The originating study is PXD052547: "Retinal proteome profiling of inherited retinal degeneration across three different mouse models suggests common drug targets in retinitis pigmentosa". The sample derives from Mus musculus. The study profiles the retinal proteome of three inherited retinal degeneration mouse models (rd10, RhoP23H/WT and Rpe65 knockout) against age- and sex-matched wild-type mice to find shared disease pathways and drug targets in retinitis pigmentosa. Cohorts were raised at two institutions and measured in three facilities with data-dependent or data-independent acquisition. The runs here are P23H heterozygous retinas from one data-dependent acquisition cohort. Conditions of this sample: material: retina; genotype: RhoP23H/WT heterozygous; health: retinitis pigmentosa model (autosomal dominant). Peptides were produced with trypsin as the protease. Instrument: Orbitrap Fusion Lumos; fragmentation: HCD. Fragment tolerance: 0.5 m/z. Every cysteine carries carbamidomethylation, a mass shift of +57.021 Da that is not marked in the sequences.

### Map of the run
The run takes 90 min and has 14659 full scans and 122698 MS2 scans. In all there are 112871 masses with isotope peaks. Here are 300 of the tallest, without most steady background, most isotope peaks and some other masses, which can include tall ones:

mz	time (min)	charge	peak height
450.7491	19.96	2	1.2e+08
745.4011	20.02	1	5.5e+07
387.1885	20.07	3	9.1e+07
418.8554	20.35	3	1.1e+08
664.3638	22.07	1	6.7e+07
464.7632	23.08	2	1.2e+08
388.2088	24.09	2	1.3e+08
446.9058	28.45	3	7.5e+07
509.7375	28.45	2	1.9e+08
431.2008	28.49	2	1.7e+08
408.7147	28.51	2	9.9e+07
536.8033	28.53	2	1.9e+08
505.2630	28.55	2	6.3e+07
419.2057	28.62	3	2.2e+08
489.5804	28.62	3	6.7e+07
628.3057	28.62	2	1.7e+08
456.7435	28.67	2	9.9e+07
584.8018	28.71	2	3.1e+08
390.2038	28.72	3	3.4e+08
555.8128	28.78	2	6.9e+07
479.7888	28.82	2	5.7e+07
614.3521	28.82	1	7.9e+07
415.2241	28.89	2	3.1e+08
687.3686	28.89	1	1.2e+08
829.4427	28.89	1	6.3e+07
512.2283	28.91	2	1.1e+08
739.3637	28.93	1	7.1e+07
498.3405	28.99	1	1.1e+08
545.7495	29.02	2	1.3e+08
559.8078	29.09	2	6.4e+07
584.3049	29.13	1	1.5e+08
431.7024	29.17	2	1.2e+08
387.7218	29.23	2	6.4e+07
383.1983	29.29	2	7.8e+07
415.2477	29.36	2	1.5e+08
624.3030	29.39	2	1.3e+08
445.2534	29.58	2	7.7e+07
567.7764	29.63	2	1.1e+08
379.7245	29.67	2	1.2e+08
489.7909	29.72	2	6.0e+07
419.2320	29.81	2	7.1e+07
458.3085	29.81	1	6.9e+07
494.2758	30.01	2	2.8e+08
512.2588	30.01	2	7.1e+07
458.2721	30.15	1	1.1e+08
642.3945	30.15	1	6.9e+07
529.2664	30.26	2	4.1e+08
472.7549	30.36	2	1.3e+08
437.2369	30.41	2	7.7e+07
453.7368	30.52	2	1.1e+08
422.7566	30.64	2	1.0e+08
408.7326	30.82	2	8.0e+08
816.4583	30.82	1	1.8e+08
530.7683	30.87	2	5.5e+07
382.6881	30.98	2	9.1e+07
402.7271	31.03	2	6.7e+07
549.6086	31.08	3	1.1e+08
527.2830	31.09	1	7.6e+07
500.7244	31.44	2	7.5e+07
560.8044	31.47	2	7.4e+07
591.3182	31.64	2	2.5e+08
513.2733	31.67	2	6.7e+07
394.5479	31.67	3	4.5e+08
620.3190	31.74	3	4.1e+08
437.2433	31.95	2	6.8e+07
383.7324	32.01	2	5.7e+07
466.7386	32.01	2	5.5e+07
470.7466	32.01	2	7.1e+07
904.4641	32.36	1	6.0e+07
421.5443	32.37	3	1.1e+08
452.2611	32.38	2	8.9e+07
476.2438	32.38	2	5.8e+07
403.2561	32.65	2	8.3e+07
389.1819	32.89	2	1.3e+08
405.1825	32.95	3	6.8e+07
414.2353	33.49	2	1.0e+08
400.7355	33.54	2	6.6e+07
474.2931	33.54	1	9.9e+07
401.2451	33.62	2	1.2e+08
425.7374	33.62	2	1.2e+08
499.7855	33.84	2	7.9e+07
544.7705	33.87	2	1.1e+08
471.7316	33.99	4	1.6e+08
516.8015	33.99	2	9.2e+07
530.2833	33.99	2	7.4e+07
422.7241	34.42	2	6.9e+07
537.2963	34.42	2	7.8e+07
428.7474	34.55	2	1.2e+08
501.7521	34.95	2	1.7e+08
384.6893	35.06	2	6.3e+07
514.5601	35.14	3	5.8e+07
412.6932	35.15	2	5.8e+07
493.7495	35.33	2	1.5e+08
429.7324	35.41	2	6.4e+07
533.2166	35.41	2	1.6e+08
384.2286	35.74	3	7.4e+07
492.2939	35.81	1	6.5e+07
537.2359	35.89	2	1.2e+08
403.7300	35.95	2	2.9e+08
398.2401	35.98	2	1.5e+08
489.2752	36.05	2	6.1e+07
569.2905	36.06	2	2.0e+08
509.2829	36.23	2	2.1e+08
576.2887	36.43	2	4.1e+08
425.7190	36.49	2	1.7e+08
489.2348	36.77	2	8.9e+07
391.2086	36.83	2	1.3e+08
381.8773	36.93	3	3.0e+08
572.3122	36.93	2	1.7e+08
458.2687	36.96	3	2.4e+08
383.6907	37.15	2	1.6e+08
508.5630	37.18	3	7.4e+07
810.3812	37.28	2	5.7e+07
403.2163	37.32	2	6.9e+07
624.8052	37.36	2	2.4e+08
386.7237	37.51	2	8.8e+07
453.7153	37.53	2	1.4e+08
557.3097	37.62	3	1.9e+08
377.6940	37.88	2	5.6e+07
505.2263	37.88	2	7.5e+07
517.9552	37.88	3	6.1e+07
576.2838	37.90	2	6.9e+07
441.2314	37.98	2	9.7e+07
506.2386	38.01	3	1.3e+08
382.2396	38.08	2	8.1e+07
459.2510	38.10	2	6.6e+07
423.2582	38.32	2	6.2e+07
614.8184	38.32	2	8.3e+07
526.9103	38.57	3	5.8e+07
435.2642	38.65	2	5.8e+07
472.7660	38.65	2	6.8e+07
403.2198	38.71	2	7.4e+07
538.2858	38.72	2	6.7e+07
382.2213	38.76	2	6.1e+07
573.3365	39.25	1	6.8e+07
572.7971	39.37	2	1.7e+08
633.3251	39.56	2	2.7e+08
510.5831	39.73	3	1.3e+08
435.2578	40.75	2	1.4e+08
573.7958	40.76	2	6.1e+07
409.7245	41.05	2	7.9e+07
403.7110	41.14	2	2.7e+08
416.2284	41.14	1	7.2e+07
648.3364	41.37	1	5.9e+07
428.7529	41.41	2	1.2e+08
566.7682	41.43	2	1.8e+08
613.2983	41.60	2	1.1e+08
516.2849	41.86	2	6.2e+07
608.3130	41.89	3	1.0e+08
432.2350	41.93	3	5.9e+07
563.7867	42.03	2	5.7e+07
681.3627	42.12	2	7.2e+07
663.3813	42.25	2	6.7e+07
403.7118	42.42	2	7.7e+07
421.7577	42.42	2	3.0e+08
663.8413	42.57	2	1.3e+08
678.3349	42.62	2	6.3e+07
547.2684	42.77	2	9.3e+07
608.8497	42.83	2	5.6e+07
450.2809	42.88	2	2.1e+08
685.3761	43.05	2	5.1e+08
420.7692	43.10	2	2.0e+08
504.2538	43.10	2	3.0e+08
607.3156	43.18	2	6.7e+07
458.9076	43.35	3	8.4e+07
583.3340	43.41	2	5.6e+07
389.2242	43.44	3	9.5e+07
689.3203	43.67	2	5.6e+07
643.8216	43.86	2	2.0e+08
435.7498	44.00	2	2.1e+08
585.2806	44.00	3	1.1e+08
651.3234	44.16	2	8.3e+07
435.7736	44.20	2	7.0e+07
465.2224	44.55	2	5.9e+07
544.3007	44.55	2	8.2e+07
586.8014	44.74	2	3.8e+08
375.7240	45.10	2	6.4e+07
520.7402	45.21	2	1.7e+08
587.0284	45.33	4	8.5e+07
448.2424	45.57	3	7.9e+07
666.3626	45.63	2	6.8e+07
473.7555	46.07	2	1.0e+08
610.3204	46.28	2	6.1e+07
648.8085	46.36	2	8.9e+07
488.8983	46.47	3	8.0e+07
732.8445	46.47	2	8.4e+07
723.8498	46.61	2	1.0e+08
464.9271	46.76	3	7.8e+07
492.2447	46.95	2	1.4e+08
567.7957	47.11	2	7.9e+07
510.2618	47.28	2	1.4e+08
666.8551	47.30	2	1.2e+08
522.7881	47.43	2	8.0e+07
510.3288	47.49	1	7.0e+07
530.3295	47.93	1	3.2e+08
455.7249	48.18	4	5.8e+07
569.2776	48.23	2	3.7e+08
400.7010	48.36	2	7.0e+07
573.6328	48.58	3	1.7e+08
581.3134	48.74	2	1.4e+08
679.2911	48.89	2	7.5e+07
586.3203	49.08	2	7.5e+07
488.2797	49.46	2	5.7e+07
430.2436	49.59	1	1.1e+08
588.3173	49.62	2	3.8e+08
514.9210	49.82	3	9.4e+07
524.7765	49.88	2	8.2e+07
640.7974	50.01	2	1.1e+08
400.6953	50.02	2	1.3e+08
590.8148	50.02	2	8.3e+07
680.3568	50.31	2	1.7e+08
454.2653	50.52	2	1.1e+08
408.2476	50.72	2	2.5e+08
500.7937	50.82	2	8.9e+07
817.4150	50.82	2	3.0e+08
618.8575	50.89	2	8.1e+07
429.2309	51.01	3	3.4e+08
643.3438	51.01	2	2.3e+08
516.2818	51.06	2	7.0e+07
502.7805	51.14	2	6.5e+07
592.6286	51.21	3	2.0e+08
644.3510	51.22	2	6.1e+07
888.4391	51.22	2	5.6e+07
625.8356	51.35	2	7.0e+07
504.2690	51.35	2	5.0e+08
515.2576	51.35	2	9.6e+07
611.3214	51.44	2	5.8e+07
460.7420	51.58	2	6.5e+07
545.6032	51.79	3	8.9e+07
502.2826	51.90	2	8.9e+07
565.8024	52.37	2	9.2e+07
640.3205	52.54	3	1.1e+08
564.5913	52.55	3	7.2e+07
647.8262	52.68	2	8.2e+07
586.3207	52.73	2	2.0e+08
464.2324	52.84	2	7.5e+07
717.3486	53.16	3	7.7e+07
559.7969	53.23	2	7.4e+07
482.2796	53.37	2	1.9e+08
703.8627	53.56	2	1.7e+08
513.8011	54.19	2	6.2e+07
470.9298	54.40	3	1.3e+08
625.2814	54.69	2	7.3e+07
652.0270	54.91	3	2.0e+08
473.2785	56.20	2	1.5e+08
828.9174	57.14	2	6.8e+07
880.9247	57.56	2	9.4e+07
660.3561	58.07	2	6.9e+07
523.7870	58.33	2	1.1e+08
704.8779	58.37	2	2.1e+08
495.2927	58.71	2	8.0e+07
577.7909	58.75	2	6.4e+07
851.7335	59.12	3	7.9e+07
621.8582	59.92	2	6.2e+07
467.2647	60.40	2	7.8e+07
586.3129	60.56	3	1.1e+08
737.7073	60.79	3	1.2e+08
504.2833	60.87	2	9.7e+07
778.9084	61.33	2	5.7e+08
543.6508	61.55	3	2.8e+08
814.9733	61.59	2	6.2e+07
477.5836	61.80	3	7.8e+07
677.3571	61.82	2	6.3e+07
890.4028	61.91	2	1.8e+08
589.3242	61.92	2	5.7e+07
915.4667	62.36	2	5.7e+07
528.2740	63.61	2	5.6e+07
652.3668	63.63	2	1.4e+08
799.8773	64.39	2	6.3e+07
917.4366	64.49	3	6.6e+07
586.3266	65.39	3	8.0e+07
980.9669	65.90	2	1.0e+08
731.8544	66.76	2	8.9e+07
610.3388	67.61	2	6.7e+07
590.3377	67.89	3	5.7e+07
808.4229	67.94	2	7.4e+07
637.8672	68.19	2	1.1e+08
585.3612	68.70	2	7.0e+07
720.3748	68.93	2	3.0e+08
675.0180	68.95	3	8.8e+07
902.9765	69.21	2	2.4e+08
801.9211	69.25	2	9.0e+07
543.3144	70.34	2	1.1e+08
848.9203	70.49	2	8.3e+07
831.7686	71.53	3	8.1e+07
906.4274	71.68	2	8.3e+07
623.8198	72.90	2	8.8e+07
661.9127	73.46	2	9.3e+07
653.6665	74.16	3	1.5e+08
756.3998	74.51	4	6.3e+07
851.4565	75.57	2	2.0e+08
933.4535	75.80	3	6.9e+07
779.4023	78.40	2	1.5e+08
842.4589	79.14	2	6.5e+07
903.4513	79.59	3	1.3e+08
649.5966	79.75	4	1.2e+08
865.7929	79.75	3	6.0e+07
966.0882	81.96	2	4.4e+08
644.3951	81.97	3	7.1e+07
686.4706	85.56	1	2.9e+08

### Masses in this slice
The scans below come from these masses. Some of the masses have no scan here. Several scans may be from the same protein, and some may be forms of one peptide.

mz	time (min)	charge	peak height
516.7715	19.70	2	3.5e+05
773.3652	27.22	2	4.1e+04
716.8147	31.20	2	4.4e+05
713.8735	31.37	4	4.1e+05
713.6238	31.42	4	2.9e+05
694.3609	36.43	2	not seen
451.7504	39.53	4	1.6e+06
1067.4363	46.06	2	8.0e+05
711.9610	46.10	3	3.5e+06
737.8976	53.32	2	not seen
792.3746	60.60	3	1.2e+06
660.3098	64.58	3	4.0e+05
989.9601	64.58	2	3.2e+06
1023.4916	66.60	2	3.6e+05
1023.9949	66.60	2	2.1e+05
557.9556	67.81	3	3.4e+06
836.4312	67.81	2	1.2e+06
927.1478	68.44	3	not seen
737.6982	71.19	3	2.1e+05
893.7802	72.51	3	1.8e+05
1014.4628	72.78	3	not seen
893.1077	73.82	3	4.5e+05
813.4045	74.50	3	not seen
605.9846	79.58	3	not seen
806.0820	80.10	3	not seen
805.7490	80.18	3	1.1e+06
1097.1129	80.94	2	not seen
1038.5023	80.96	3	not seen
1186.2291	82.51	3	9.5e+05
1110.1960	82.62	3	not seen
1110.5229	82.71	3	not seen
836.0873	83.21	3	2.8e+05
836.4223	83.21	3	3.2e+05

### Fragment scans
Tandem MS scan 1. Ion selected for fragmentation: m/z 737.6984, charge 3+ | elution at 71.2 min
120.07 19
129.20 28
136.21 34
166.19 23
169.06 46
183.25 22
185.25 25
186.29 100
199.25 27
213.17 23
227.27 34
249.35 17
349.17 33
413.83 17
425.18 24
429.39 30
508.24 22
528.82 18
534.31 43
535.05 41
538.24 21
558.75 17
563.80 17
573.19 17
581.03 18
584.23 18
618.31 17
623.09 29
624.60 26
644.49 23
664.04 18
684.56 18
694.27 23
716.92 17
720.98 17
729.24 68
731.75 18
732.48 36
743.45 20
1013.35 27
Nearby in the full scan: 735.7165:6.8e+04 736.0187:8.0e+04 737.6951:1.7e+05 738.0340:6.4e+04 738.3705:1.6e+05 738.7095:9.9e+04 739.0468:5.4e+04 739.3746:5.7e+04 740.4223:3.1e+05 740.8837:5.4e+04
Annotation: 166.19 = y1 +F; 508.24 = y4 +KDV; 623.09 = y5 +D; 694.27 = y6 +A; 429.39 = y7 2+ +Y; 534.31 = y9 2+ +PI; 1013.35 = y17 2+; 186.29 = b2 +GQ; 349.17 = b3 +Y; 573.19 = b10 2+; 169.06 = b2-NH3; 563.80 = b10-H2O 2+; 618.31 = a6; 584.23 = y15 3+ or y10 2+; 731.75 = prec-H2O 3+; 120.07 = immonium F; 136.21 = immonium Y
Shortlist: {"GQYISPFHDVPIYADKDVF": "high"}
From: Inorganic pyrophosphatase (Ppa1, Q9D819)

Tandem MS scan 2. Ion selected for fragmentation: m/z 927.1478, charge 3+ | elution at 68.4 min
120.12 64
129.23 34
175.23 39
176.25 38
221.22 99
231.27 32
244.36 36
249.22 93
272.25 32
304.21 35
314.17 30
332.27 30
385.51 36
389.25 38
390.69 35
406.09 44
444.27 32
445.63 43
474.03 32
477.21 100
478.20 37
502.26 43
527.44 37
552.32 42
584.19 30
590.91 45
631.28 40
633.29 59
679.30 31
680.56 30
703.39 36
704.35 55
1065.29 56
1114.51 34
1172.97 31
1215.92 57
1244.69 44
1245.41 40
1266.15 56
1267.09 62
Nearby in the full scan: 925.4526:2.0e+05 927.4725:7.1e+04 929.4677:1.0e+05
Annotation: 175.23 = y1 +R; 389.25 = y3 +LT; 502.26 = y4 +I; 631.28 = y5 +E; 679.30 = y12 2+; 1065.29 = y19 2+; 1114.51 = y20 2+ +V; 1215.92 = y22 2+ +SD; 1266.15 = y23 2+ +T; 249.22 = b2 +FT; 552.32 = b5 +TSD; 221.22 = a2; 120.12 = immonium F
Shortlist: {"FTTSDVAAIETDK[Carbamyl]EGVQNAKEILTR": "very low", "FTTSDVAAIETDKEGVQNAK[Carbamyl]EILTR": "very low"}
The site of the modification is ambiguous.
From: Hexokinase-1 (Hk1, P17710), if the peptide is right

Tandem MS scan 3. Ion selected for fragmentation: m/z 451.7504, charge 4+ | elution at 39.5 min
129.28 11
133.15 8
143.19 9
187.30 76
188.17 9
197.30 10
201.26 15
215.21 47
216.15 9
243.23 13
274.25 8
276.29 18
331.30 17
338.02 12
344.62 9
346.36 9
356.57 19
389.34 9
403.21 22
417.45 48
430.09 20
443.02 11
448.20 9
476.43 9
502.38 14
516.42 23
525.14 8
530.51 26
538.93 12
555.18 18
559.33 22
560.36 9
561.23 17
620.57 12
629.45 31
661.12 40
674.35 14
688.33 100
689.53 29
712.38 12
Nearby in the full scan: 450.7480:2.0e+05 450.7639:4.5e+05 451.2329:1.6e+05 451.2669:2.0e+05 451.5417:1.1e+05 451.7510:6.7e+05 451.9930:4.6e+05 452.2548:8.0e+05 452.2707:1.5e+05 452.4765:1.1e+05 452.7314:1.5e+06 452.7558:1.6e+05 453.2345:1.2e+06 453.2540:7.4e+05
Annotation: 276.29 = y2 +EK; 389.34 = y3 +I; 559.33 = y5 +VA; 502.38 = y9 2+; 688.33 = y12 2+ +RKS; 530.51 = y14 3+ +IT; 430.09 = b4; 560.36 = y5 13C
Shortlist: {"QSITRKSDVETVAIEK": "very low"}
From: Calcyphosin-2 (Caps2, Q8BUG5), if the peptide is right

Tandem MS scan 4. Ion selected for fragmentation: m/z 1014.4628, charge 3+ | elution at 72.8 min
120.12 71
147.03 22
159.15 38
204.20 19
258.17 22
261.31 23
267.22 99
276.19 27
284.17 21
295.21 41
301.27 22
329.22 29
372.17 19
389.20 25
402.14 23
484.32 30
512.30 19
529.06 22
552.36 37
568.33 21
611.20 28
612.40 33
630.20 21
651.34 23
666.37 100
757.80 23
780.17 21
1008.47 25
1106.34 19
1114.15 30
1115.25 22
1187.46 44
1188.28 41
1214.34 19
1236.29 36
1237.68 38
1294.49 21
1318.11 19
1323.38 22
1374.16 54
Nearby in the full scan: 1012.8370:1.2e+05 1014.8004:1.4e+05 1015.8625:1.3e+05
Annotation: 147.03 = y1 +K; 276.19 = y2 +E; 651.34 = y5 +FVE; 780.17 = y6 +E; 552.36 = y9 2+ +GEH; 666.37 = y11 2+ +N[Deamidated]L; 1237.68 = y21 2+; 1323.38 = y23 2+ +GD; 1374.16 = y24 2+ +T; 295.21 = b2 +FF; 568.33 = b5 +TGD; 258.17 = y2-H2O; 267.22 = a2; 1008.47 = prec-H2O 3+; 120.12 = immonium F
Shortlist: {"FFTGDVFGYHGYTFAN[Deamidated]LGEHEFVEEK": "low", "FFTGDVFGYHGYTFANLGEHEFVEEK with an M+1 precursor": "very low"}
A deamidated peptide is hard to tell from a heavier isotope of the unmodified one.
From: SUMO-activating enzyme subunit 1 (Sae1, Q9R1T2), if the peptide is right

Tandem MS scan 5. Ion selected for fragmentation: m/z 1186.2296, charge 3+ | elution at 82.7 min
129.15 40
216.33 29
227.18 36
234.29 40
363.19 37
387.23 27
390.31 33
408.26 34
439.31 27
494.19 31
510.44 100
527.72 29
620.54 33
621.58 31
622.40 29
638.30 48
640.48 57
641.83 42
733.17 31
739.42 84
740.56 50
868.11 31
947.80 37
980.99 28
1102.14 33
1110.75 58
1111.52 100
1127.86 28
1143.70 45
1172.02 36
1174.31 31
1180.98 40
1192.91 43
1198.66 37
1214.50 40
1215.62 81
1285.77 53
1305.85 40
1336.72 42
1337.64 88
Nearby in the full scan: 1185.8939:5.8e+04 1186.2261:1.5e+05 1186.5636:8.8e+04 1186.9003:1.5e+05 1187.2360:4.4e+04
Annotation: 234.29 = y2 +SK; 363.19 = y3 +E; 510.44 = y4 +F; 638.30 = y5 +Q; 739.42 = y6 +T; 1143.70 = y9 +YIQ; 1214.50 = y10 +A; 1285.77 = y11 +A; 1110.75 = y20 2+; 216.33 = b2 +KS; 527.72 = b5 +PLT; 640.48 = b6 +I; 1336.72 = b11; 1172.02 = b21 2+; 129.15 = y1-H2O; 980.99 = y17-H2O 2+; 740.56 = y6 13C
Shortlist: {"KSPLTICFPEYPGSNTYEDAAAYIQTQFESK with an M+1 precursor": "medium", "KSPLTICFPEYPGSN[Deamidated]TYEDAAAYIQTQFESK": "very low"}
A deamidated peptide is hard to tell from a heavier isotope of the unmodified one.
From: Guanine nucleotide-binding protein G(o) subunit alpha (Gnao1, P18872)

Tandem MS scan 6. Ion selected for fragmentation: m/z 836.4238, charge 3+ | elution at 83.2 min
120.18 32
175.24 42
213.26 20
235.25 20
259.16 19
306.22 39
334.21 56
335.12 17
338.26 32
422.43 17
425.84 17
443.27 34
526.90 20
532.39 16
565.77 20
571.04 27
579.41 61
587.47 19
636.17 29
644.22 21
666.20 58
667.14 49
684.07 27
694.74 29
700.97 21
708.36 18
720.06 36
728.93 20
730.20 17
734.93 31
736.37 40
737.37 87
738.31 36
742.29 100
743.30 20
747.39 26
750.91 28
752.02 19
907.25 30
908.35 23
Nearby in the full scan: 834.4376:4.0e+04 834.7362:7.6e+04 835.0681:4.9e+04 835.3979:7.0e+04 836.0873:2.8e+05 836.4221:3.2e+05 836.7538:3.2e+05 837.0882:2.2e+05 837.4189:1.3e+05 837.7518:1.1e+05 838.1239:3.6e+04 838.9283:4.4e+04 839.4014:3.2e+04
Annotation: 175.24 = y1 +R; 338.26 = y2 +Y; 579.41 = y4 +QL; 666.20 = y5 +S; 737.37 = y6 +A; 425.84 = y7 2+ +L; 907.25 = y8 +G; 334.21 = b2 +FW; 636.17 = b10 2+; 750.91 = b12 2+ +ET; 306.22 = a2; 120.18 = immonium F; 738.31 = y6 13C
Shortlist: {"FWLADCHQVLETVGLASQLYR with an M+1 precursor": "fairly high"}
From: Ankyrin-3 (Ank3, G5E8K5)

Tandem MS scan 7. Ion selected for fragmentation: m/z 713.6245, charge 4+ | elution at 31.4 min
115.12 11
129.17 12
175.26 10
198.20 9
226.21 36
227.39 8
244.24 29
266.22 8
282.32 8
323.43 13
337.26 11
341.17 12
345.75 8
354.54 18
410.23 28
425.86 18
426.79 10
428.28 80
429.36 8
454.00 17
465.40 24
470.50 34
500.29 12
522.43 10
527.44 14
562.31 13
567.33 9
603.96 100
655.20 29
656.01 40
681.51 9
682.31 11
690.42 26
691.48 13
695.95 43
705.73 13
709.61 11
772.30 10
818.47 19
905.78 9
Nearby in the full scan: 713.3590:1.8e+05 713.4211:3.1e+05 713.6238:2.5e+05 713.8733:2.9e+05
Annotation: 175.26 = y1 +R; 425.86 = y7 2+; 603.96 = y16 3+; 226.21 = b2 +KP; 465.40 = b5 +PAA; 562.31 = b6 +P; 690.42 = b7 +Q; 345.75 = b7 2+; 818.47 = b8 +Q; 522.43 = b10 2+ +PQ; 198.20 = a2; 772.30 = y13 2+ or b15 2+; 691.48 = b7 13C
Shortlist: {"KPPAAPQQPQPPAPHPPQHPQNQAHR": "fairly high"}
From: Cytoskeleton-associated protein 4 (Ckap4, Q8BMK4)

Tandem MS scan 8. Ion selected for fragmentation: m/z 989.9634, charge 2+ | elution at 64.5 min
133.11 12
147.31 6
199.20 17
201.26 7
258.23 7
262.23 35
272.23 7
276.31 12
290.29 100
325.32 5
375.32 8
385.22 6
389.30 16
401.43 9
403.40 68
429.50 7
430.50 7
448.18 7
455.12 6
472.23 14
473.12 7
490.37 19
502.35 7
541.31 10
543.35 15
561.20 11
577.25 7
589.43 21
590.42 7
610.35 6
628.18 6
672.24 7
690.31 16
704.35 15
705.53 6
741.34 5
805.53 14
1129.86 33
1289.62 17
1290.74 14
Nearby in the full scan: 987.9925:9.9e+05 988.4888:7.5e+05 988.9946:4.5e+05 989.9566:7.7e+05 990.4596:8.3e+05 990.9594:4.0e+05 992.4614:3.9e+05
Annotation: 147.31 = y1 +K; 276.31 = y2 +E; 389.30 = y3 +L; 502.35 = y4 +L; 589.43 = y5 +S; 704.35 = y6 +D; 805.53 = y7 +T; 1129.86 = y10 +PNL; 1289.62 = y11 +C; 290.29 = b2 +CE; 403.40 = b3 +L; 490.37 = b4 +S; 561.20 = b5 +A; 690.31 = b6 +E; 258.23 = y2-H2O; 272.23 = b2-H2O; 385.22 = b3-H2O; 472.23 = b4-H2O; 543.35 = b5-H2O; 672.24 = b6-H2O; 133.11 = a1; 262.23 = a2; 375.32 = a3; 590.42 = y5 13C; 705.53 = y6 13C; 1290.74 = y11 13C
Shortlist: {"CELSAECPNLTDSLLEK": "high"}
From: Beta-crystallin B3 (Crybb3, Q9JJU9)

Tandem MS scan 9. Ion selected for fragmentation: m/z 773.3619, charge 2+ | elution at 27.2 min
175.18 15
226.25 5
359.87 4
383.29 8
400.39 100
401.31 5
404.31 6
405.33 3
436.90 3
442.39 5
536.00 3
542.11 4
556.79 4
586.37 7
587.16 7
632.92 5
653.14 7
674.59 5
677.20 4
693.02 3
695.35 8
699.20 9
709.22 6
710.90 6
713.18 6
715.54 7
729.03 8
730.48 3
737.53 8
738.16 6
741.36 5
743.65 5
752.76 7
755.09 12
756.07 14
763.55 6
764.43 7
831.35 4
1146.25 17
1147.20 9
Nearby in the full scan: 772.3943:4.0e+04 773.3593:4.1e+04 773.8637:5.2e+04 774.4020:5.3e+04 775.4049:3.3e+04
Annotation: 175.18 = y1 +R; 400.39 = y3 +PK; 586.37 = y5 +AD; 715.54 = y6 +E; 695.35 = y12 2+; 831.35 = b7; 1146.25 = b10 +EAD; 383.29 = y3-NH3; 699.20 = b6-NH3; 764.43 = prec-H2O 2+; 401.31 = y3 13C; 1147.20 = b10 13C
Shortlist: {"RTAEEEDEADPKR": "high"}
From: Ptms protein (Ptms, Q66JR8)

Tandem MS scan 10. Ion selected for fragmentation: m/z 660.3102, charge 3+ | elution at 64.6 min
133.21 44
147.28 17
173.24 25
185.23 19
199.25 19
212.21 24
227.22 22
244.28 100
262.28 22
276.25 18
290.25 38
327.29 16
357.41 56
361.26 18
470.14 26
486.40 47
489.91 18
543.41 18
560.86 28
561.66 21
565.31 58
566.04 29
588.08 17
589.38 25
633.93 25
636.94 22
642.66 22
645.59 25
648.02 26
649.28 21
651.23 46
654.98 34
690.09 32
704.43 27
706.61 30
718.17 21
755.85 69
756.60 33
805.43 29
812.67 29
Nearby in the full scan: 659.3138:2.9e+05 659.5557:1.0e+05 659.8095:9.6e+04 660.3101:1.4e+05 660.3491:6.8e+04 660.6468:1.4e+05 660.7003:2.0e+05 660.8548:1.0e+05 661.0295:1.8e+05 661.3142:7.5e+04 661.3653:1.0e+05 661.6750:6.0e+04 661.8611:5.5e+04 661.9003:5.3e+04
Same neutral mass as scan 8, in a different charge state and at about the same time. The peaks in common include scan 8's b2, b6, y1, y2, y5, y6 and y7.
Annotation: 147.28 = y1 +K; 276.25 = y2 +E; 589.38 = y5 +SLL; 704.43 = y6 +D; 805.43 = y7 +T; 565.31 = y10 2+ +PNL; 645.59 = y11 2+ +C; 290.25 = b2 +CE; 690.09 = b6; 588.08 = b10 2+; 133.21 = a1
Shortlist: {"CELSAECPNLTDSLLEK": "high"}
From: Beta-crystallin B3 (Crybb3, Q9JJU9)

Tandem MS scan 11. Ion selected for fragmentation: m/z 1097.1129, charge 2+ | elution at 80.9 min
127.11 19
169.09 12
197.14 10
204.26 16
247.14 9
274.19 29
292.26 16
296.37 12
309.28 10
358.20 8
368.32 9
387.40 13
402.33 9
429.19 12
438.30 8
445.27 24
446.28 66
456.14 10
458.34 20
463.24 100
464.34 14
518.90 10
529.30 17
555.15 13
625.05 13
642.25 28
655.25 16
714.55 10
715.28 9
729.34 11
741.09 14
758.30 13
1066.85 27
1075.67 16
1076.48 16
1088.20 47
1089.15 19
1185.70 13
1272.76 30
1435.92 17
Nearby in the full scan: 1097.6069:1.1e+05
Annotation: 274.19 = y2 +VR; 387.40 = y3 +I; 458.34 = y4 +A; 529.30 = y5 +A; 729.34 = y7 +SL; 1185.70 = y11; 1272.76 = y12 +S; 1435.92 = y13 +Y; 292.26 = b2 +QY; 463.24 = b3 +K[Carbamyl]; 758.30 = b6 +PVV; 445.27 = b3-H2O; 446.28 = b3-NH3; 642.25 = b5-NH3; 1088.20 = prec-H2O 2+; 464.34 = b3 13C
Shortlist: {"QYK[Carbamyl]PVVYSNTIQSLAAIVR": "fairly high"}
From: Guanine nucleotide-binding protein G(o) subunit alpha (Gnao1, P18872)

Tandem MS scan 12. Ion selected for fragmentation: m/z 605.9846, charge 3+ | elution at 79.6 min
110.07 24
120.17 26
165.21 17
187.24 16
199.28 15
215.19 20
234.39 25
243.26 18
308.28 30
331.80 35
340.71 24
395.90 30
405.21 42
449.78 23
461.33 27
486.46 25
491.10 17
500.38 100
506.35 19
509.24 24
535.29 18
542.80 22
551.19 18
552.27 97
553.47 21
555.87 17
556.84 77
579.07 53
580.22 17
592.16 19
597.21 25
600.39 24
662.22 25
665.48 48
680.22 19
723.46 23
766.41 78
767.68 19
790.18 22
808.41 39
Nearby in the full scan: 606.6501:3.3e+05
Annotation: 405.21 = y3 +K[Carbamyl]SK; 552.27 = y4 +F; 665.48 = y5 +L; 766.41 = y6 +T; 308.28 = b2 +FC; 579.07 = b5 +TGL; 680.22 = b6 +T; 808.41 = b7 +Q; 461.33 = b8 2+ +I; 535.29 = y4-NH3; 662.22 = b6-H2O; 395.90 = b7-H2O 2+; 120.17 = immonium F; 553.47 = y4 13C; 580.22 = b5 13C
Shortlist: {"FCTGLTQIETLFK[Carbamyl]SK": "fairly high"}
From: Creatine kinase B-type (Ckb, Q04447)

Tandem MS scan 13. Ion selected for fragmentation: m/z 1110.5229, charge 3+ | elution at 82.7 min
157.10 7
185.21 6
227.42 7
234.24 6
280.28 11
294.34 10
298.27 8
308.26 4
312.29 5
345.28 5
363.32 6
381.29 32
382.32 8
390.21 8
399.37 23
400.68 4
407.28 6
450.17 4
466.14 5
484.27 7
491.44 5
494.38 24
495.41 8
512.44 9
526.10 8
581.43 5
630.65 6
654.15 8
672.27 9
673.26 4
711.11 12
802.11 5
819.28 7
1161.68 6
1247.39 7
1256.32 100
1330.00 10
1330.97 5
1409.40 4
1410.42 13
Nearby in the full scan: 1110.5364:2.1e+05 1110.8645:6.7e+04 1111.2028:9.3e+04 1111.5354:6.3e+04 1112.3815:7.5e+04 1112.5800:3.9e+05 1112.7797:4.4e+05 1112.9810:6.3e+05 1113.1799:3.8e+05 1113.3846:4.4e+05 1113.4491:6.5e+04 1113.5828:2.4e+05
Annotation: 234.24 = y2 +SK; 363.32 = y3 +E; 526.10 = y4 +Y; 711.11 = y6 +GQ; 1161.68 = y10; 581.43 = y10 2+; 1256.32 = y23 2+; 185.21 = b2 +SP; 298.27 = b3 +L; 399.37 = b4 +T; 512.44 = b5 +I; 672.27 = b6 +C; 345.28 = y3-H2O; 1247.39 = y23-H2O 2+; 280.28 = b3-H2O; 381.29 = b4-H2O; 494.38 = b5-H2O; 157.10 = a2; 1330.00 = y24 2+ or b25-H2O 2+; 382.32 = b4-H2O 13C; 495.41 = b5-H2O 13C; 673.26 = b6 13C
Shortlist: {"SPLTICFPEYTGPSAFTEAVAHIQ[Deamidated]GQYESK": "medium", "SPLTICFPEYTGPSAFTEAVAHIQGQ[Deamidated]YESK": "very low"}
The site of the modification is ambiguous.
From: a variant or close relative of Guanine nucleotide-binding protein G(o) subunit alpha (Gnao1, P18872), if the peptide is right

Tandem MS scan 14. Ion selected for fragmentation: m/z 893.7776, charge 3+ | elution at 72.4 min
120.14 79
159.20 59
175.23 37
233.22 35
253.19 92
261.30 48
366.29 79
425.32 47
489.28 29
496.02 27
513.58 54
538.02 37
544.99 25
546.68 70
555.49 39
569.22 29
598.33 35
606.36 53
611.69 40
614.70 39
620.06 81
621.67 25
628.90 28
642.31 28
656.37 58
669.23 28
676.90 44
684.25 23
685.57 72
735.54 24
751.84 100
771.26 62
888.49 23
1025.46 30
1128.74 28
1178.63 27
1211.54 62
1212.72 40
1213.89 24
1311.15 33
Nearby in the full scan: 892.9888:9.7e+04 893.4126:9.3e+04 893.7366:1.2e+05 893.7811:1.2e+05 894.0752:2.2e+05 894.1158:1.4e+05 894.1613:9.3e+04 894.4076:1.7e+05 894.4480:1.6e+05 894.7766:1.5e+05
Annotation: 175.23 = y1 +R; 425.32 = y3 +HL; 669.23 = y5 +ED; 1025.46 = y8 +INE; 513.58 = y8 2+; 1211.54 = y9 +W; 606.36 = y9 2+; 555.49 = b9 2+; 628.90 = b10 2+ +F; 685.57 = b11 2+ +L; 496.02 = b8-H2O 2+; 620.06 = b10-H2O 2+; 120.14 = immonium F; 159.20 = immonium W; 1212.72 = y9 13C
Shortlist: {"GIWHNDNK[Carbamyl]TFLVWINEEDHLR": "very low"}
From: Creatine kinase B-type (Ckb, Q04447), if the peptide is right

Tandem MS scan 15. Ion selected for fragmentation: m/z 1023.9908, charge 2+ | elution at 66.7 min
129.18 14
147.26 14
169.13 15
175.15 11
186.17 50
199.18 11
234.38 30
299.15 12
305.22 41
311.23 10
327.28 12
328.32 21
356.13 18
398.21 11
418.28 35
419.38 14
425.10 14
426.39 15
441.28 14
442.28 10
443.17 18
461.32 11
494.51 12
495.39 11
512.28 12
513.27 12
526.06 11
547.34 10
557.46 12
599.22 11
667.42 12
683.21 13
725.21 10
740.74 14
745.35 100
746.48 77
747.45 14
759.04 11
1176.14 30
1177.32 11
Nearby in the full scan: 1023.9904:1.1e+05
Annotation: 147.26 = y1 +K; 234.38 = y2 +S; 305.22 = y3 +A; 418.28 = y4 +L; 547.34 = y5 +E; 745.35 = y7 +PT; 186.17 = b2 +GQ; 299.15 = b3 +L; 356.13 = b4 +G; 443.17 = b5 +S; 129.18 = y1-H2O; 169.13 = b2-NH3; 425.10 = b5-H2O; 426.39 = b5-NH3; 512.28 = b6-H2O; 328.32 = a4; 759.04 = y13 2+ or b8
Shortlist: {"GQLGSSNDWQLDPTELASK with an M+1 precursor": "medium", "GQLGSSNDWQ[Deamidated]LDPTELASK": "very low"}
A deamidated peptide is hard to tell from a heavier isotope of the unmodified one.
From: Kynurenine--oxoglutarate transaminase 1 (Kyat1, Q8BTY1)

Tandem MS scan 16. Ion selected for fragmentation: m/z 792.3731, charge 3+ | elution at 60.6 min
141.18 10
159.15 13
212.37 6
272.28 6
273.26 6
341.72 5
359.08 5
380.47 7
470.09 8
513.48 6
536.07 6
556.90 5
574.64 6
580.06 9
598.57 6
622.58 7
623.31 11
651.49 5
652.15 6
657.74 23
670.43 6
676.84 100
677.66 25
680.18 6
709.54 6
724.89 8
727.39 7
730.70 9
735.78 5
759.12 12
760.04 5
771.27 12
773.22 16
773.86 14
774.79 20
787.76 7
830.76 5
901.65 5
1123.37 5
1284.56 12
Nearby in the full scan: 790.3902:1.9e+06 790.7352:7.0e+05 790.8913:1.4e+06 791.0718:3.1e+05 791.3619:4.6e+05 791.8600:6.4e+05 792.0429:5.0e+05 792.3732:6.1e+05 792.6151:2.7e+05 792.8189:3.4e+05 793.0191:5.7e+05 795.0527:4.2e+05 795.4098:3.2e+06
Annotation: 272.28 = y2 +PR; 359.08 = y3 +S; 759.12 = y7; 380.47 = y7 2+; 730.70 = y19 3+; 623.31 = b10 2+; 556.90 = y10-H2O 2+; 670.43 = b5-NH3; 771.27 = b6-NH3; 159.15 = immonium W; 760.04 = y7 13C
Shortlist: {"WRTWGTGEDRCNPTTTPSPR": "very low", "KM[Oxidation]EIVDDDVPSLWAHGFQDR with an M+1 precursor": "very low"}

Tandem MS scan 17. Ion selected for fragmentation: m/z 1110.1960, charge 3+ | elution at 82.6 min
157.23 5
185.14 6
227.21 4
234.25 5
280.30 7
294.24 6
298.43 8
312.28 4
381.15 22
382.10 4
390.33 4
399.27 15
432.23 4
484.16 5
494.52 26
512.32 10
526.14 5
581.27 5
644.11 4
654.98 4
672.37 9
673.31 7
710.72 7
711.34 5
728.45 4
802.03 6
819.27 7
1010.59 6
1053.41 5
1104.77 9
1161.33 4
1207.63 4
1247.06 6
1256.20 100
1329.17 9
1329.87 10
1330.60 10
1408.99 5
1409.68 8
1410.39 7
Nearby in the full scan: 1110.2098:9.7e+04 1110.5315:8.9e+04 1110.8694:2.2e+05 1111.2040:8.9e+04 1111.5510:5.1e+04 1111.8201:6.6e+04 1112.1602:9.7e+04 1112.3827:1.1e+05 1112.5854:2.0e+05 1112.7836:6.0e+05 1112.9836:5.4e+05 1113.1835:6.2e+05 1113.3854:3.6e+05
Annotation: 234.25 = y2 +SK; 526.14 = y4 +YE; 711.34 = y6 +GQ; 1330.60 = y12; 1010.59 = y19 2+; 185.14 = b2 +SP; 399.27 = b4 +LT; 512.32 = b5 +I; 672.37 = b6 +C; 280.30 = b3-H2O; 381.15 = b4-H2O; 157.23 = a2; 1329.17 = y24 2+ or b25-H2O 2+; 382.10 = b4-H2O 13C
Shortlist: {"SPLTICFPEYTGPSAFTEAVAHIQGQYESK": "fairly high"}
From: a variant or close relative of Guanine nucleotide-binding protein G(o) subunit alpha (Gnao1, P18872)

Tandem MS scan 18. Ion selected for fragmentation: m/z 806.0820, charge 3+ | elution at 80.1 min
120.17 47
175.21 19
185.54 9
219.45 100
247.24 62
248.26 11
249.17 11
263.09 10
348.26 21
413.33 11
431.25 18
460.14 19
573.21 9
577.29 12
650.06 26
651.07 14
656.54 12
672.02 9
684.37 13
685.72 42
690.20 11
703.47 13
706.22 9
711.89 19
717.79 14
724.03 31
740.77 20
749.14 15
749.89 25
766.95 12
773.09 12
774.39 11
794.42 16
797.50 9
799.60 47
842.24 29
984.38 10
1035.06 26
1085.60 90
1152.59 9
Annotation: 175.21 = y1 +R; 650.06 = y12 2+; 685.72 = y13 2+ +A; 749.89 = y14 2+ +Q[Deamidated]; 799.60 = y15 2+ +V; 984.38 = y18 2+ +QEL; 1035.06 = y19 2+ +T; 1085.60 = y20 2+ +T; 724.03 = y20 3+; 773.09 = y21 3+ +F; 247.24 = b2 +VF; 348.26 = b3 +T; 577.29 = b5 +TQ; 431.25 = b4-H2O; 120.17 = immonium F
Shortlist: {"VFTTQELVQ[Deamidated]AFTHAPAALEADR": "low"}
From: Activator of 90 kDa heat shock protein ATPase homolog 1 (Ahsa1, Q8BK64), if the peptide is right

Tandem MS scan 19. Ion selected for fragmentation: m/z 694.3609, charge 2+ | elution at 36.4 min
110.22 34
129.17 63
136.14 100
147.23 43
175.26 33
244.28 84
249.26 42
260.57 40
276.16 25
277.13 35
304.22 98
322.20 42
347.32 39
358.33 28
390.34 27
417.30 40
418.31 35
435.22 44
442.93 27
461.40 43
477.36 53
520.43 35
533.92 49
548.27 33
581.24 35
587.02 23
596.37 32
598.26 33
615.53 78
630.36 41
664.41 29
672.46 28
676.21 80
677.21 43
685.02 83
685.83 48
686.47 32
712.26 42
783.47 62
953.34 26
Annotation: 175.26 = y1 +R; 276.16 = y2 +T; 461.40 = y4 +GQ; 598.26 = y5 +H; 712.26 = y6 +N; 783.47 = y7 +A; 953.34 = y9 +GL; 477.36 = y9 2+; 533.92 = y10 2+ +L; 615.53 = y11 2+ +Y; 322.20 = b3 +GTY; 435.22 = b4 +L; 676.21 = b7 +GLA; 304.22 = b3-H2O; 417.30 = b4-H2O; 110.22 = immonium H; 136.14 = immonium Y; 677.21 = b7 13C
Shortlist: {"GTYLGLANHGQTR": "high"}
From: Metastasis-associated protein MTA1 isoform 11 (Mta1, M1VHG6)

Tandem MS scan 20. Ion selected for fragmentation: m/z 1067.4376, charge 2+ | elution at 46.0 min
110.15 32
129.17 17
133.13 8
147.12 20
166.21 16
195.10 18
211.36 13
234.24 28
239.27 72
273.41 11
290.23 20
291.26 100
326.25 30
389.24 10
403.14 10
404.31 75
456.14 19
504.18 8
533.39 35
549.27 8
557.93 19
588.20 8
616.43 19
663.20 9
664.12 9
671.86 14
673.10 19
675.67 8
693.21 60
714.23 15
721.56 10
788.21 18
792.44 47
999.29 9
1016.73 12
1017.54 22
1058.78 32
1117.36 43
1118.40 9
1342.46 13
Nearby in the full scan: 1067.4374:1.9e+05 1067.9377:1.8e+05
Annotation: 147.12 = y1 +K; 234.24 = y2 +S; 291.26 = y3 +G; 404.31 = y4 +I; 533.39 = y5 +E; 693.21 = y6 +C; 792.44 = y7 +V; 1117.36 = y10 +PID; 239.27 = b2 +HT; 456.14 = b4 +GC; 616.43 = b5 +C; 673.10 = b6 +G; 788.21 = b7 +D; 1017.54 = b9 +ND; 557.93 = b10 2+ +P; 1342.46 = b12 +ID; 671.86 = b12 2+; 721.56 = b13 2+ +V; 129.17 = y1-H2O; 211.36 = a2; 588.20 = a5; 999.29 = b9-H2O or y18 2+; 1058.78 = prec-H2O 2+; 1118.40 = y10 13C
Shortlist: {"HTGCCGDNDPIDVCEIGSK": "high"}
From: Inorganic pyrophosphatase (Ppa1, Q9D819)

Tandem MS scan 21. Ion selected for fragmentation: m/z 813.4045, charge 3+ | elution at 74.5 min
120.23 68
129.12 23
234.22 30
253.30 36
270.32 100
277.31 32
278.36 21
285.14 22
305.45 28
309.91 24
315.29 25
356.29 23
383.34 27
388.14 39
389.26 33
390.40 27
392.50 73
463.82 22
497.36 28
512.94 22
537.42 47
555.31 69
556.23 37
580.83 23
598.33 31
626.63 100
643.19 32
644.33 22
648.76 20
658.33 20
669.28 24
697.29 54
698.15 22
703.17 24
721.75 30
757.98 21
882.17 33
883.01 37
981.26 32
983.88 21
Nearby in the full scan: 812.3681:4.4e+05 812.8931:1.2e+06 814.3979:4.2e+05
Annotation: 721.75 = y13 2+; 555.31 = b6; 463.82 = b9 2+ +AYH; 129.12 = y1-H2O
Shortlist: {"EGLAALAYHAGLSDSARDEVQHK": "low"}
From: RecQ-like DNA helicase BLM (Blm, O88700), if the peptide is right

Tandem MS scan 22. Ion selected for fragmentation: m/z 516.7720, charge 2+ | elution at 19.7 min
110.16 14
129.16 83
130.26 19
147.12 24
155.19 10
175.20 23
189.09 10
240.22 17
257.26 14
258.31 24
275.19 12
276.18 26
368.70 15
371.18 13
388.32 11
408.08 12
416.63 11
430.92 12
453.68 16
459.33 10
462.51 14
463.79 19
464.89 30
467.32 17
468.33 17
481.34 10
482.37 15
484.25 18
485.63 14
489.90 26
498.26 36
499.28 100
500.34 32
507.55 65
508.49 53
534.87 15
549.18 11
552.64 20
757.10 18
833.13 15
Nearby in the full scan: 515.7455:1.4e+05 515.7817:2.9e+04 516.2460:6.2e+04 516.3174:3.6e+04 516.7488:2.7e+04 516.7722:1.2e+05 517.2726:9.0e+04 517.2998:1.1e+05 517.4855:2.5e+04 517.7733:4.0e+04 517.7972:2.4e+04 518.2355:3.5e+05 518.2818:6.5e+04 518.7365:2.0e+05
Annotation: 147.12 = y1 +K; 276.18 = y2 +E; 549.18 = y5 +SGE; 275.19 = y5 2+; 833.13 = y9; 257.26 = b3 +KAG; 484.25 = b6 +GAV; 129.16 = y1-H2O; 240.22 = b3-NH3; 467.32 = b6-NH3; 507.55 = prec-H2O 2+
Shortlist: {"KAGGAVSGEEK": "high"}
From: Acylamino-acid-releasing enzyme (Apeh, Q8R146)

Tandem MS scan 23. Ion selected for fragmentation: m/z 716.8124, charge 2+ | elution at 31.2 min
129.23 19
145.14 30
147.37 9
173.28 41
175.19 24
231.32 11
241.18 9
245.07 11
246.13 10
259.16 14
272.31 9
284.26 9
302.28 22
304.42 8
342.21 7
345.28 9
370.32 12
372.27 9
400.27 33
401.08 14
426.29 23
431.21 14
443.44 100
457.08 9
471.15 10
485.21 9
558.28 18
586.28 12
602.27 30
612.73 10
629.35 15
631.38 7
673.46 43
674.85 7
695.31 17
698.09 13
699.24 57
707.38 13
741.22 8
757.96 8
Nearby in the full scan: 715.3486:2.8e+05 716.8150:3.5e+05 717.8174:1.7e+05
Annotation: 175.19 = y1 +R; 443.44 = y3 +PK[Carbamyl]; 558.28 = y4 +D; 629.35 = y5 +A; 173.28 = b2 +TA; 302.28 = b3 +E; 431.21 = b4 +E; 426.29 = y3-NH3; 284.26 = b3-H2O; 145.14 = a2
Shortlist: {"TAEEEDEADPK[Carbamyl]R": "fairly high"}
From: Ptms protein (Ptms, Q66JR8)

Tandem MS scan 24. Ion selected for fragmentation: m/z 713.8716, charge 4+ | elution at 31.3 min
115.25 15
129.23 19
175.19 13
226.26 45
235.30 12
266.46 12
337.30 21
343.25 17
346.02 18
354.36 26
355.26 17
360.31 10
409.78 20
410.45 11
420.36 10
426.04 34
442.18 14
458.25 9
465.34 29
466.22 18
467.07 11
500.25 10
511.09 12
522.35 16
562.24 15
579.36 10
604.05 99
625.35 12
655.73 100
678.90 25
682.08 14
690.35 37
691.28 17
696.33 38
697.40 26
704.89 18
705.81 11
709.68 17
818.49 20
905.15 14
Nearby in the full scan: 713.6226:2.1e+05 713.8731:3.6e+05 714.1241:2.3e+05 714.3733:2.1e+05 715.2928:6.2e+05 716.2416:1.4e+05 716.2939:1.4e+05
Annotation: 175.19 = y1 +R; 511.09 = y4 +QAH; 625.35 = y5 +N; 426.04 = y7 2+ +PQ; 655.73 = y11 2+; 905.15 = y16 2+; 604.05 = y16 3+; 678.90 = y18 3+ +PQ; 226.26 = b2 +KP; 465.34 = b5 +PAA; 562.24 = b6 +P; 690.35 = b7 +Q; 346.02 = b7 2+; 818.49 = b8 +Q; 409.78 = b8 2+; 458.25 = b9 2+ +P; 522.35 = b10 2+ +Q; 691.28 = b7 13C
Shortlist: {"KPPAAPQQPQPPAPHPPQHPQNQAHR with an M+1 precursor": "medium", "KPPAAPQQPQPPAPHPPQHPQ[Deamidated]NQAHR": "very low"}
From: Cytoskeleton-associated protein 4 (Ckap4, Q8BMK4), if the peptide is right

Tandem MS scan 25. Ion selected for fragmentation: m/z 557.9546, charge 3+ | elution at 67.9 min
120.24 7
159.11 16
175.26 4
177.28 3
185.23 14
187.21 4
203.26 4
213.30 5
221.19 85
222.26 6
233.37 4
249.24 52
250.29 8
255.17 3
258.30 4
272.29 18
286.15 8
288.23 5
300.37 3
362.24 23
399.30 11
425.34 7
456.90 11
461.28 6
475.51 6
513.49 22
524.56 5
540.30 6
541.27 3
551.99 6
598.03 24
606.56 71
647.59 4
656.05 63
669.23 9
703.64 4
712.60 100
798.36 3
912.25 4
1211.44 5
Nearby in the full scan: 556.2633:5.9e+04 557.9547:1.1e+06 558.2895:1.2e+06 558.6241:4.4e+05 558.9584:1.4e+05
Annotation: 175.26 = y1 +R; 288.23 = y2 +L; 425.34 = y3 +H; 213.30 = y3 2+; 540.30 = y4 +D; 669.23 = y5 +E; 798.36 = y6 +E; 912.25 = y7 +N; 456.90 = y7 2+; 513.49 = y8 2+ +I; 1211.44 = y9 +W; 606.56 = y9 2+; 656.05 = y10 2+ +V; 712.60 = y11 2+ +L; 475.51 = y11 3+; 524.56 = y12 3+ +F; 249.24 = b2 +TF; 362.24 = b3 +L; 461.28 = b4 +V; 221.19 = a2; 551.99 = prec-H2O 3+; 120.24 = immonium F; 159.11 = immonium W
Shortlist: {"TFLVWINEEDHLR": "high"}
From: Creatine kinase B-type (Ckb, Q04447)

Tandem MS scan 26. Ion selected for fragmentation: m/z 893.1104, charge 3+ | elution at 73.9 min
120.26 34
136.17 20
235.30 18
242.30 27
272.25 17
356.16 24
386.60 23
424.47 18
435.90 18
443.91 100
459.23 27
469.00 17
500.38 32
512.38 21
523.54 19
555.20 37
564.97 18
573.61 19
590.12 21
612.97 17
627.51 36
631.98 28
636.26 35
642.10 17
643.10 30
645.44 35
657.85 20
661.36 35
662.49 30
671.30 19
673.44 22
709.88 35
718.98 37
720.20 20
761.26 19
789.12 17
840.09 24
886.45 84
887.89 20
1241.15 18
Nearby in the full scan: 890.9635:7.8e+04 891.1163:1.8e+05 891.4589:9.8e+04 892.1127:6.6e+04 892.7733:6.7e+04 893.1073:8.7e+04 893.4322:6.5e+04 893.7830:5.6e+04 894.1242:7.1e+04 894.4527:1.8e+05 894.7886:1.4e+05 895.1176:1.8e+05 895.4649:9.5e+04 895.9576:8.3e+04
Annotation: 459.23 = y4; 661.36 = y6 +AM; 886.45 = y8 +PQ; 443.91 = y8 2+; 500.38 = y9 2+ +L; 645.44 = b11 2+; 718.98 = b12 2+ +F; 636.26 = b11-H2O 2+; 709.88 = b12-H2O 2+; 120.26 = immonium F; 136.17 = immonium Y
Shortlist: {"EQQHFGQPSSYFLQLPQAMGLNR with an M+1 precursor": "fairly high"}
From: Kynurenine--oxoglutarate transaminase 1 (Kyat1, Q8BTY1)

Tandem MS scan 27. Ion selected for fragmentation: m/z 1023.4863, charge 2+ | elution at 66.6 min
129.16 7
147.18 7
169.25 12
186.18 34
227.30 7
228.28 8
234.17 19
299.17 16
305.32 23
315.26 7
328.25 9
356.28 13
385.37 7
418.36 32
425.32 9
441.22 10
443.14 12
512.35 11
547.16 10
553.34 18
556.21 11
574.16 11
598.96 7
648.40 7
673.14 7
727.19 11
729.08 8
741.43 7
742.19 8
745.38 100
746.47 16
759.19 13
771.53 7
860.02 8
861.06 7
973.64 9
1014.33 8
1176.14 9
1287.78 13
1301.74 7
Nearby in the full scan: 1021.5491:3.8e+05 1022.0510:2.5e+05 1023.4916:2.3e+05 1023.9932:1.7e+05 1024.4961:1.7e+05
Annotation: 147.18 = y1 +K; 234.17 = y2 +S; 305.32 = y3 +A; 418.36 = y4 +L; 547.16 = y5 +E; 648.40 = y6 +T; 745.38 = y7 +P; 973.64 = y9 +LD; 1287.78 = y11 +WQ; 186.18 = b2 +GQ; 299.17 = b3 +L; 356.28 = b4 +G; 443.14 = b5 +S; 1301.74 = b12; 129.16 = y1-H2O; 169.25 = b2-NH3; 425.32 = b5-H2O; 512.35 = b6-H2O; 741.43 = b8-H2O; 742.19 = b8-NH3; 328.25 = a4; 759.19 = b8 or y13 2+; 1014.33 = prec-H2O 2+; 746.47 = y7 13C
Shortlist: {"GQLGSSNDWQLDPTELASK": "fairly high"}
From: Kynurenine--oxoglutarate transaminase 1 (Kyat1, Q8BTY1)

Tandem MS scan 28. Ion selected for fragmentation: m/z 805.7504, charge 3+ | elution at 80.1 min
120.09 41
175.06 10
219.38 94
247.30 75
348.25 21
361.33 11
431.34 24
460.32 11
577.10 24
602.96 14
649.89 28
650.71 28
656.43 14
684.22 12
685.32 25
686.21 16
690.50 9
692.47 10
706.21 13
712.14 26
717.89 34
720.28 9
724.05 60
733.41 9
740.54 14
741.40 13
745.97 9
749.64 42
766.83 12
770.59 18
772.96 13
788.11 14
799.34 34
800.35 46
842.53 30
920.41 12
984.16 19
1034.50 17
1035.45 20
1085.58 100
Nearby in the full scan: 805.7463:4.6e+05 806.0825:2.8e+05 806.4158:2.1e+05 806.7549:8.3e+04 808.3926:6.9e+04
Annotation: 175.06 = y1 +R; 361.33 = y3 +AD; 842.53 = y8; 649.89 = y12 2+; 685.32 = y13 2+ +A; 749.64 = y14 2+ +Q; 799.34 = y15 2+ +V; 920.41 = y17 2+ +EL; 984.16 = y18 2+ +Q; 1034.50 = y19 2+ +T; 724.05 = y20 3+ +T; 772.96 = y21 3+ +F; 247.30 = b2 +VF; 348.25 = b3 +T; 706.21 = b6 +TQE; 740.54 = y14-H2O 2+; 431.34 = b4-H2O; 219.38 = a2; 656.43 = y6-H2O or y18 3+; 120.09 = immonium F
Shortlist: {"VFTTQELVQAFTHAPAALEADR": "high"}
From: Activator of 90 kDa heat shock protein ATPase homolog 1 (Ahsa1, Q8BK64)

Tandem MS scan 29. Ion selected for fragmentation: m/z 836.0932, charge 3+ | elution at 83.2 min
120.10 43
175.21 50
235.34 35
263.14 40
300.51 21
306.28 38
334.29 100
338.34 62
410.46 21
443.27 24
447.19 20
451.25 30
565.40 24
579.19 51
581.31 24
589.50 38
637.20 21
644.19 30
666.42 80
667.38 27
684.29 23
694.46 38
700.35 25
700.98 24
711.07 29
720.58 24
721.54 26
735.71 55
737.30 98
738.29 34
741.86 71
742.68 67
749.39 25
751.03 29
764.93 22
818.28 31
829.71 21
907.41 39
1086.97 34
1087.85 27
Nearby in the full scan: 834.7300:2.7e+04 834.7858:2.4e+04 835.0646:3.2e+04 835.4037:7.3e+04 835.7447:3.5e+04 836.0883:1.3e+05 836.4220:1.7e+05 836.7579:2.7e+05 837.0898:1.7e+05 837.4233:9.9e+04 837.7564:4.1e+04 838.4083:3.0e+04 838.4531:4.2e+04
Annotation: 175.21 = y1 +R; 338.34 = y2 +Y; 451.25 = y3 +L; 666.42 = y5 +SQ; 737.30 = y6 +A; 907.41 = y8 +GL; 1086.97 = y19 2+; 334.29 = b2 +FW; 447.19 = b3 +L; 700.35 = b11 2+; 751.03 = b12 2+ +T; 306.28 = a2; 579.19 = y4 or b9 2+; 120.10 = immonium F; 667.38 = y5 13C; 738.29 = y6 13C
Shortlist: {"FWLADCHQVLETVGLASQLYR": "high"}
From: Ankyrin-3 (Ank3, G5E8K5)

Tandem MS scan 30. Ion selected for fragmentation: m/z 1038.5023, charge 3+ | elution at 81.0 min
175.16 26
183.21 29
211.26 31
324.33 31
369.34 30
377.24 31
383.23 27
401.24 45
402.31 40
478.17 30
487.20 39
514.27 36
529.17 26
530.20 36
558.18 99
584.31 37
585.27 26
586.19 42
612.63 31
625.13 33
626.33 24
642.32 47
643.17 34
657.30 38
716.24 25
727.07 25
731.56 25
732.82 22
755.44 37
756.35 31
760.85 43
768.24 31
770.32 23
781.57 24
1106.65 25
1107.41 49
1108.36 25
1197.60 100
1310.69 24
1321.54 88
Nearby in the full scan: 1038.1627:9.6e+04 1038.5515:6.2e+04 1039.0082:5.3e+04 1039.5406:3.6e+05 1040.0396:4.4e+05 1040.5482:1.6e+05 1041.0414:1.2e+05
Annotation: 175.16 = y1 +R; 377.24 = y3 +AM; 478.17 = y4 +T; 625.13 = y5 +F; 584.31 = b5; 770.32 = b7 +DA; 716.24 = b12 2+
Shortlist: {"KQVEVDAQQCMLEILDTAGTEQFTAMR with an M+1 precursor": "medium"}
From: Ras-related protein Rap-1b (Rap1b, Q99JI6), if the peptide is right

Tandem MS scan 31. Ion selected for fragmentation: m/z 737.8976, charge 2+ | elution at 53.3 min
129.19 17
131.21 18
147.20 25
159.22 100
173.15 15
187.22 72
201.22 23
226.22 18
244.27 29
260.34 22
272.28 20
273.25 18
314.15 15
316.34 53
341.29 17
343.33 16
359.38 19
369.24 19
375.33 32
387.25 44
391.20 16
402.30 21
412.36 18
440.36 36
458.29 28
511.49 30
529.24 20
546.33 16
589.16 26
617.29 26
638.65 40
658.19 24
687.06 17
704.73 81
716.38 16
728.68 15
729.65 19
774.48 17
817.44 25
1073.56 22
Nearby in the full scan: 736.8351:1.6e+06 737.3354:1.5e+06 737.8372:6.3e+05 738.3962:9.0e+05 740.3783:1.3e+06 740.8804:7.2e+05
Annotation: 147.20 = y1 +K; 260.34 = y2 +L; 375.33 = y3 +D; 546.33 = y4 +K[Carbamyl]; 617.29 = y5 +A; 704.73 = y6 +S; 817.44 = y7 +L; 187.22 = b2 +SV; 316.34 = b3 +E; 387.25 = b4 +A; 458.29 = b5 +A; 529.24 = b6 +A; 658.19 = b7 +E; 129.19 = y1-H2O; 369.24 = b4-H2O; 440.36 = b5-H2O; 511.49 = b6-H2O; 159.22 = a2; 359.38 = a4
Shortlist: {"SVEAAAELSAK[Carbamyl]DLK": "fairly high"}
From: Ptms protein (Ptms, Q66JR8)

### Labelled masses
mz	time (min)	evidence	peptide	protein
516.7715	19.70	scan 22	KAGGAVSGEEK	Apeh
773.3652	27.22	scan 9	RTAEEEDEADPKR	Ptms
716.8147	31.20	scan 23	TAEEEDEADPK[Carbamyl]R	Ptms
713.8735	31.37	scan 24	KPPAAPQQPQPPAPHPPQHPQNQAHR with an M+1 precursor (uncertain)	Ckap4, if the peptide is right
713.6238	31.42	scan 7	KPPAAPQQPQPPAPHPPQHPQNQAHR	Ckap4
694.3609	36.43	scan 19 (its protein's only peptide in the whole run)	GTYLGLANHGQTR	Mta1 (rests on one peptide)
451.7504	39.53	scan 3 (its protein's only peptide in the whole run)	QSITRKSDVETVAIEK (only a guess)	Caps2, if the peptide is right (rests on one peptide)
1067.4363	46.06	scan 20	HTGCCGDNDPIDVCEIGSK	Ppa1
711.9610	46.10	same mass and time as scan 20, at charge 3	HTGCCGDNDPIDVCEIGSK	Ppa1
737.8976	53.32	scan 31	SVEAAAELSAK[Carbamyl]DLK	Ptms
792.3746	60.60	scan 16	WRTWGTGEDRCNPTTTPSPR (only a guess)	-
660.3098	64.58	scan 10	CELSAECPNLTDSLLEK	Crybb3
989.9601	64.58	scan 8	CELSAECPNLTDSLLEK	Crybb3
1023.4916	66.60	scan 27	GQLGSSNDWQLDPTELASK	Kyat1
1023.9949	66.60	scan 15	GQLGSSNDWQLDPTELASK with an M+1 precursor (uncertain)	Kyat1
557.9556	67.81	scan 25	TFLVWINEEDHLR	Ckb
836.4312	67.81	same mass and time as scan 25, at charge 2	TFLVWINEEDHLR	Ckb
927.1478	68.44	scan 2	FTTSDVAAIETDK[Carbamyl]EGVQNAKEILTR (only a guess)	Hk1, if the peptide is right
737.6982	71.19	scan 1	GQYISPFHDVPIYADKDVF	Ppa1
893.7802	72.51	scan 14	GIWHNDNK[Carbamyl]TFLVWINEEDHLR (only a guess)	Ckb, if the peptide is right
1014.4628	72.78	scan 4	FFTGDVFGYHGYTFAN[Deamidated]LGEHEFVEEK (uncertain)	Sae1, if the peptide is right
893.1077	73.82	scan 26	EQQHFGQPSSYFLQLPQAMGLNR with an M+1 precursor	Kyat1
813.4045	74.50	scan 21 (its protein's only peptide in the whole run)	EGLAALAYHAGLSDSARDEVQHK (only a guess)	Blm, if the peptide is right (rests on one peptide)
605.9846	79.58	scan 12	FCTGLTQIETLFK[Carbamyl]SK	Ckb
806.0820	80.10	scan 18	VFTTQELVQ[Deamidated]AFTHAPAALEADR (uncertain)	Ahsa1, if the peptide is right
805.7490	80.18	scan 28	VFTTQELVQAFTHAPAALEADR	Ahsa1
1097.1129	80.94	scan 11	QYK[Carbamyl]PVVYSNTIQSLAAIVR	Gnao1
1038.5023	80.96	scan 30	KQVEVDAQQCMLEILDTAGTEQFTAMR with an M+1 precursor (uncertain)	Rap1b, if the peptide is right
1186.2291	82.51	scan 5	KSPLTICFPEYPGSNTYEDAAAYIQTQFESK with an M+1 precursor (uncertain)	Gnao1
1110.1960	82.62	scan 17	SPLTICFPEYTGPSAFTEAVAHIQGQYESK	a variant or close relative of Gnao1
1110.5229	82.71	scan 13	SPLTICFPEYTGPSAFTEAVAHIQ[Deamidated]GQYESK (uncertain)	a variant or close relative of Gnao1, if the peptide is right
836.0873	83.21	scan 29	FWLADCHQVLETVGLASQLYR	Ank3
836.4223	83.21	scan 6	FWLADCHQVLETVGLASQLYR with an M+1 precursor	Ank3

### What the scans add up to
- Scans 1 and 20: 2 peptides of Inorganic pyrophosphatase (Ppa1, Q9D819). These scans cover residues 26-44 and 110-128 of its 289 residues.
- Scans 5, 11 and 17: 3 peptides of Guanine nucleotide-binding protein G(o) subunit alpha (Gnao1, P18872) or of its close relatives. Scan 13 may belong here too.
- Scans 9, 23 and 31: 3 peptides of Ptms protein (Ptms, Q66JR8). These scans cover residues 114-127 and 190-202 of its 211 residues.
- Scans 12 and 25: 2 peptides of Creatine kinase B-type (Ckb, Q04447). These scans cover residues 224-236 and 253-267 of its 381 residues. Scan 14 may belong here too.
- Scans 15, 26 and 27: 2 peptides of Kynurenine--oxoglutarate transaminase 1 (Kyat1, Q8BTY1). These scans cover residues 152-170 and 295-317 of its 424 residues.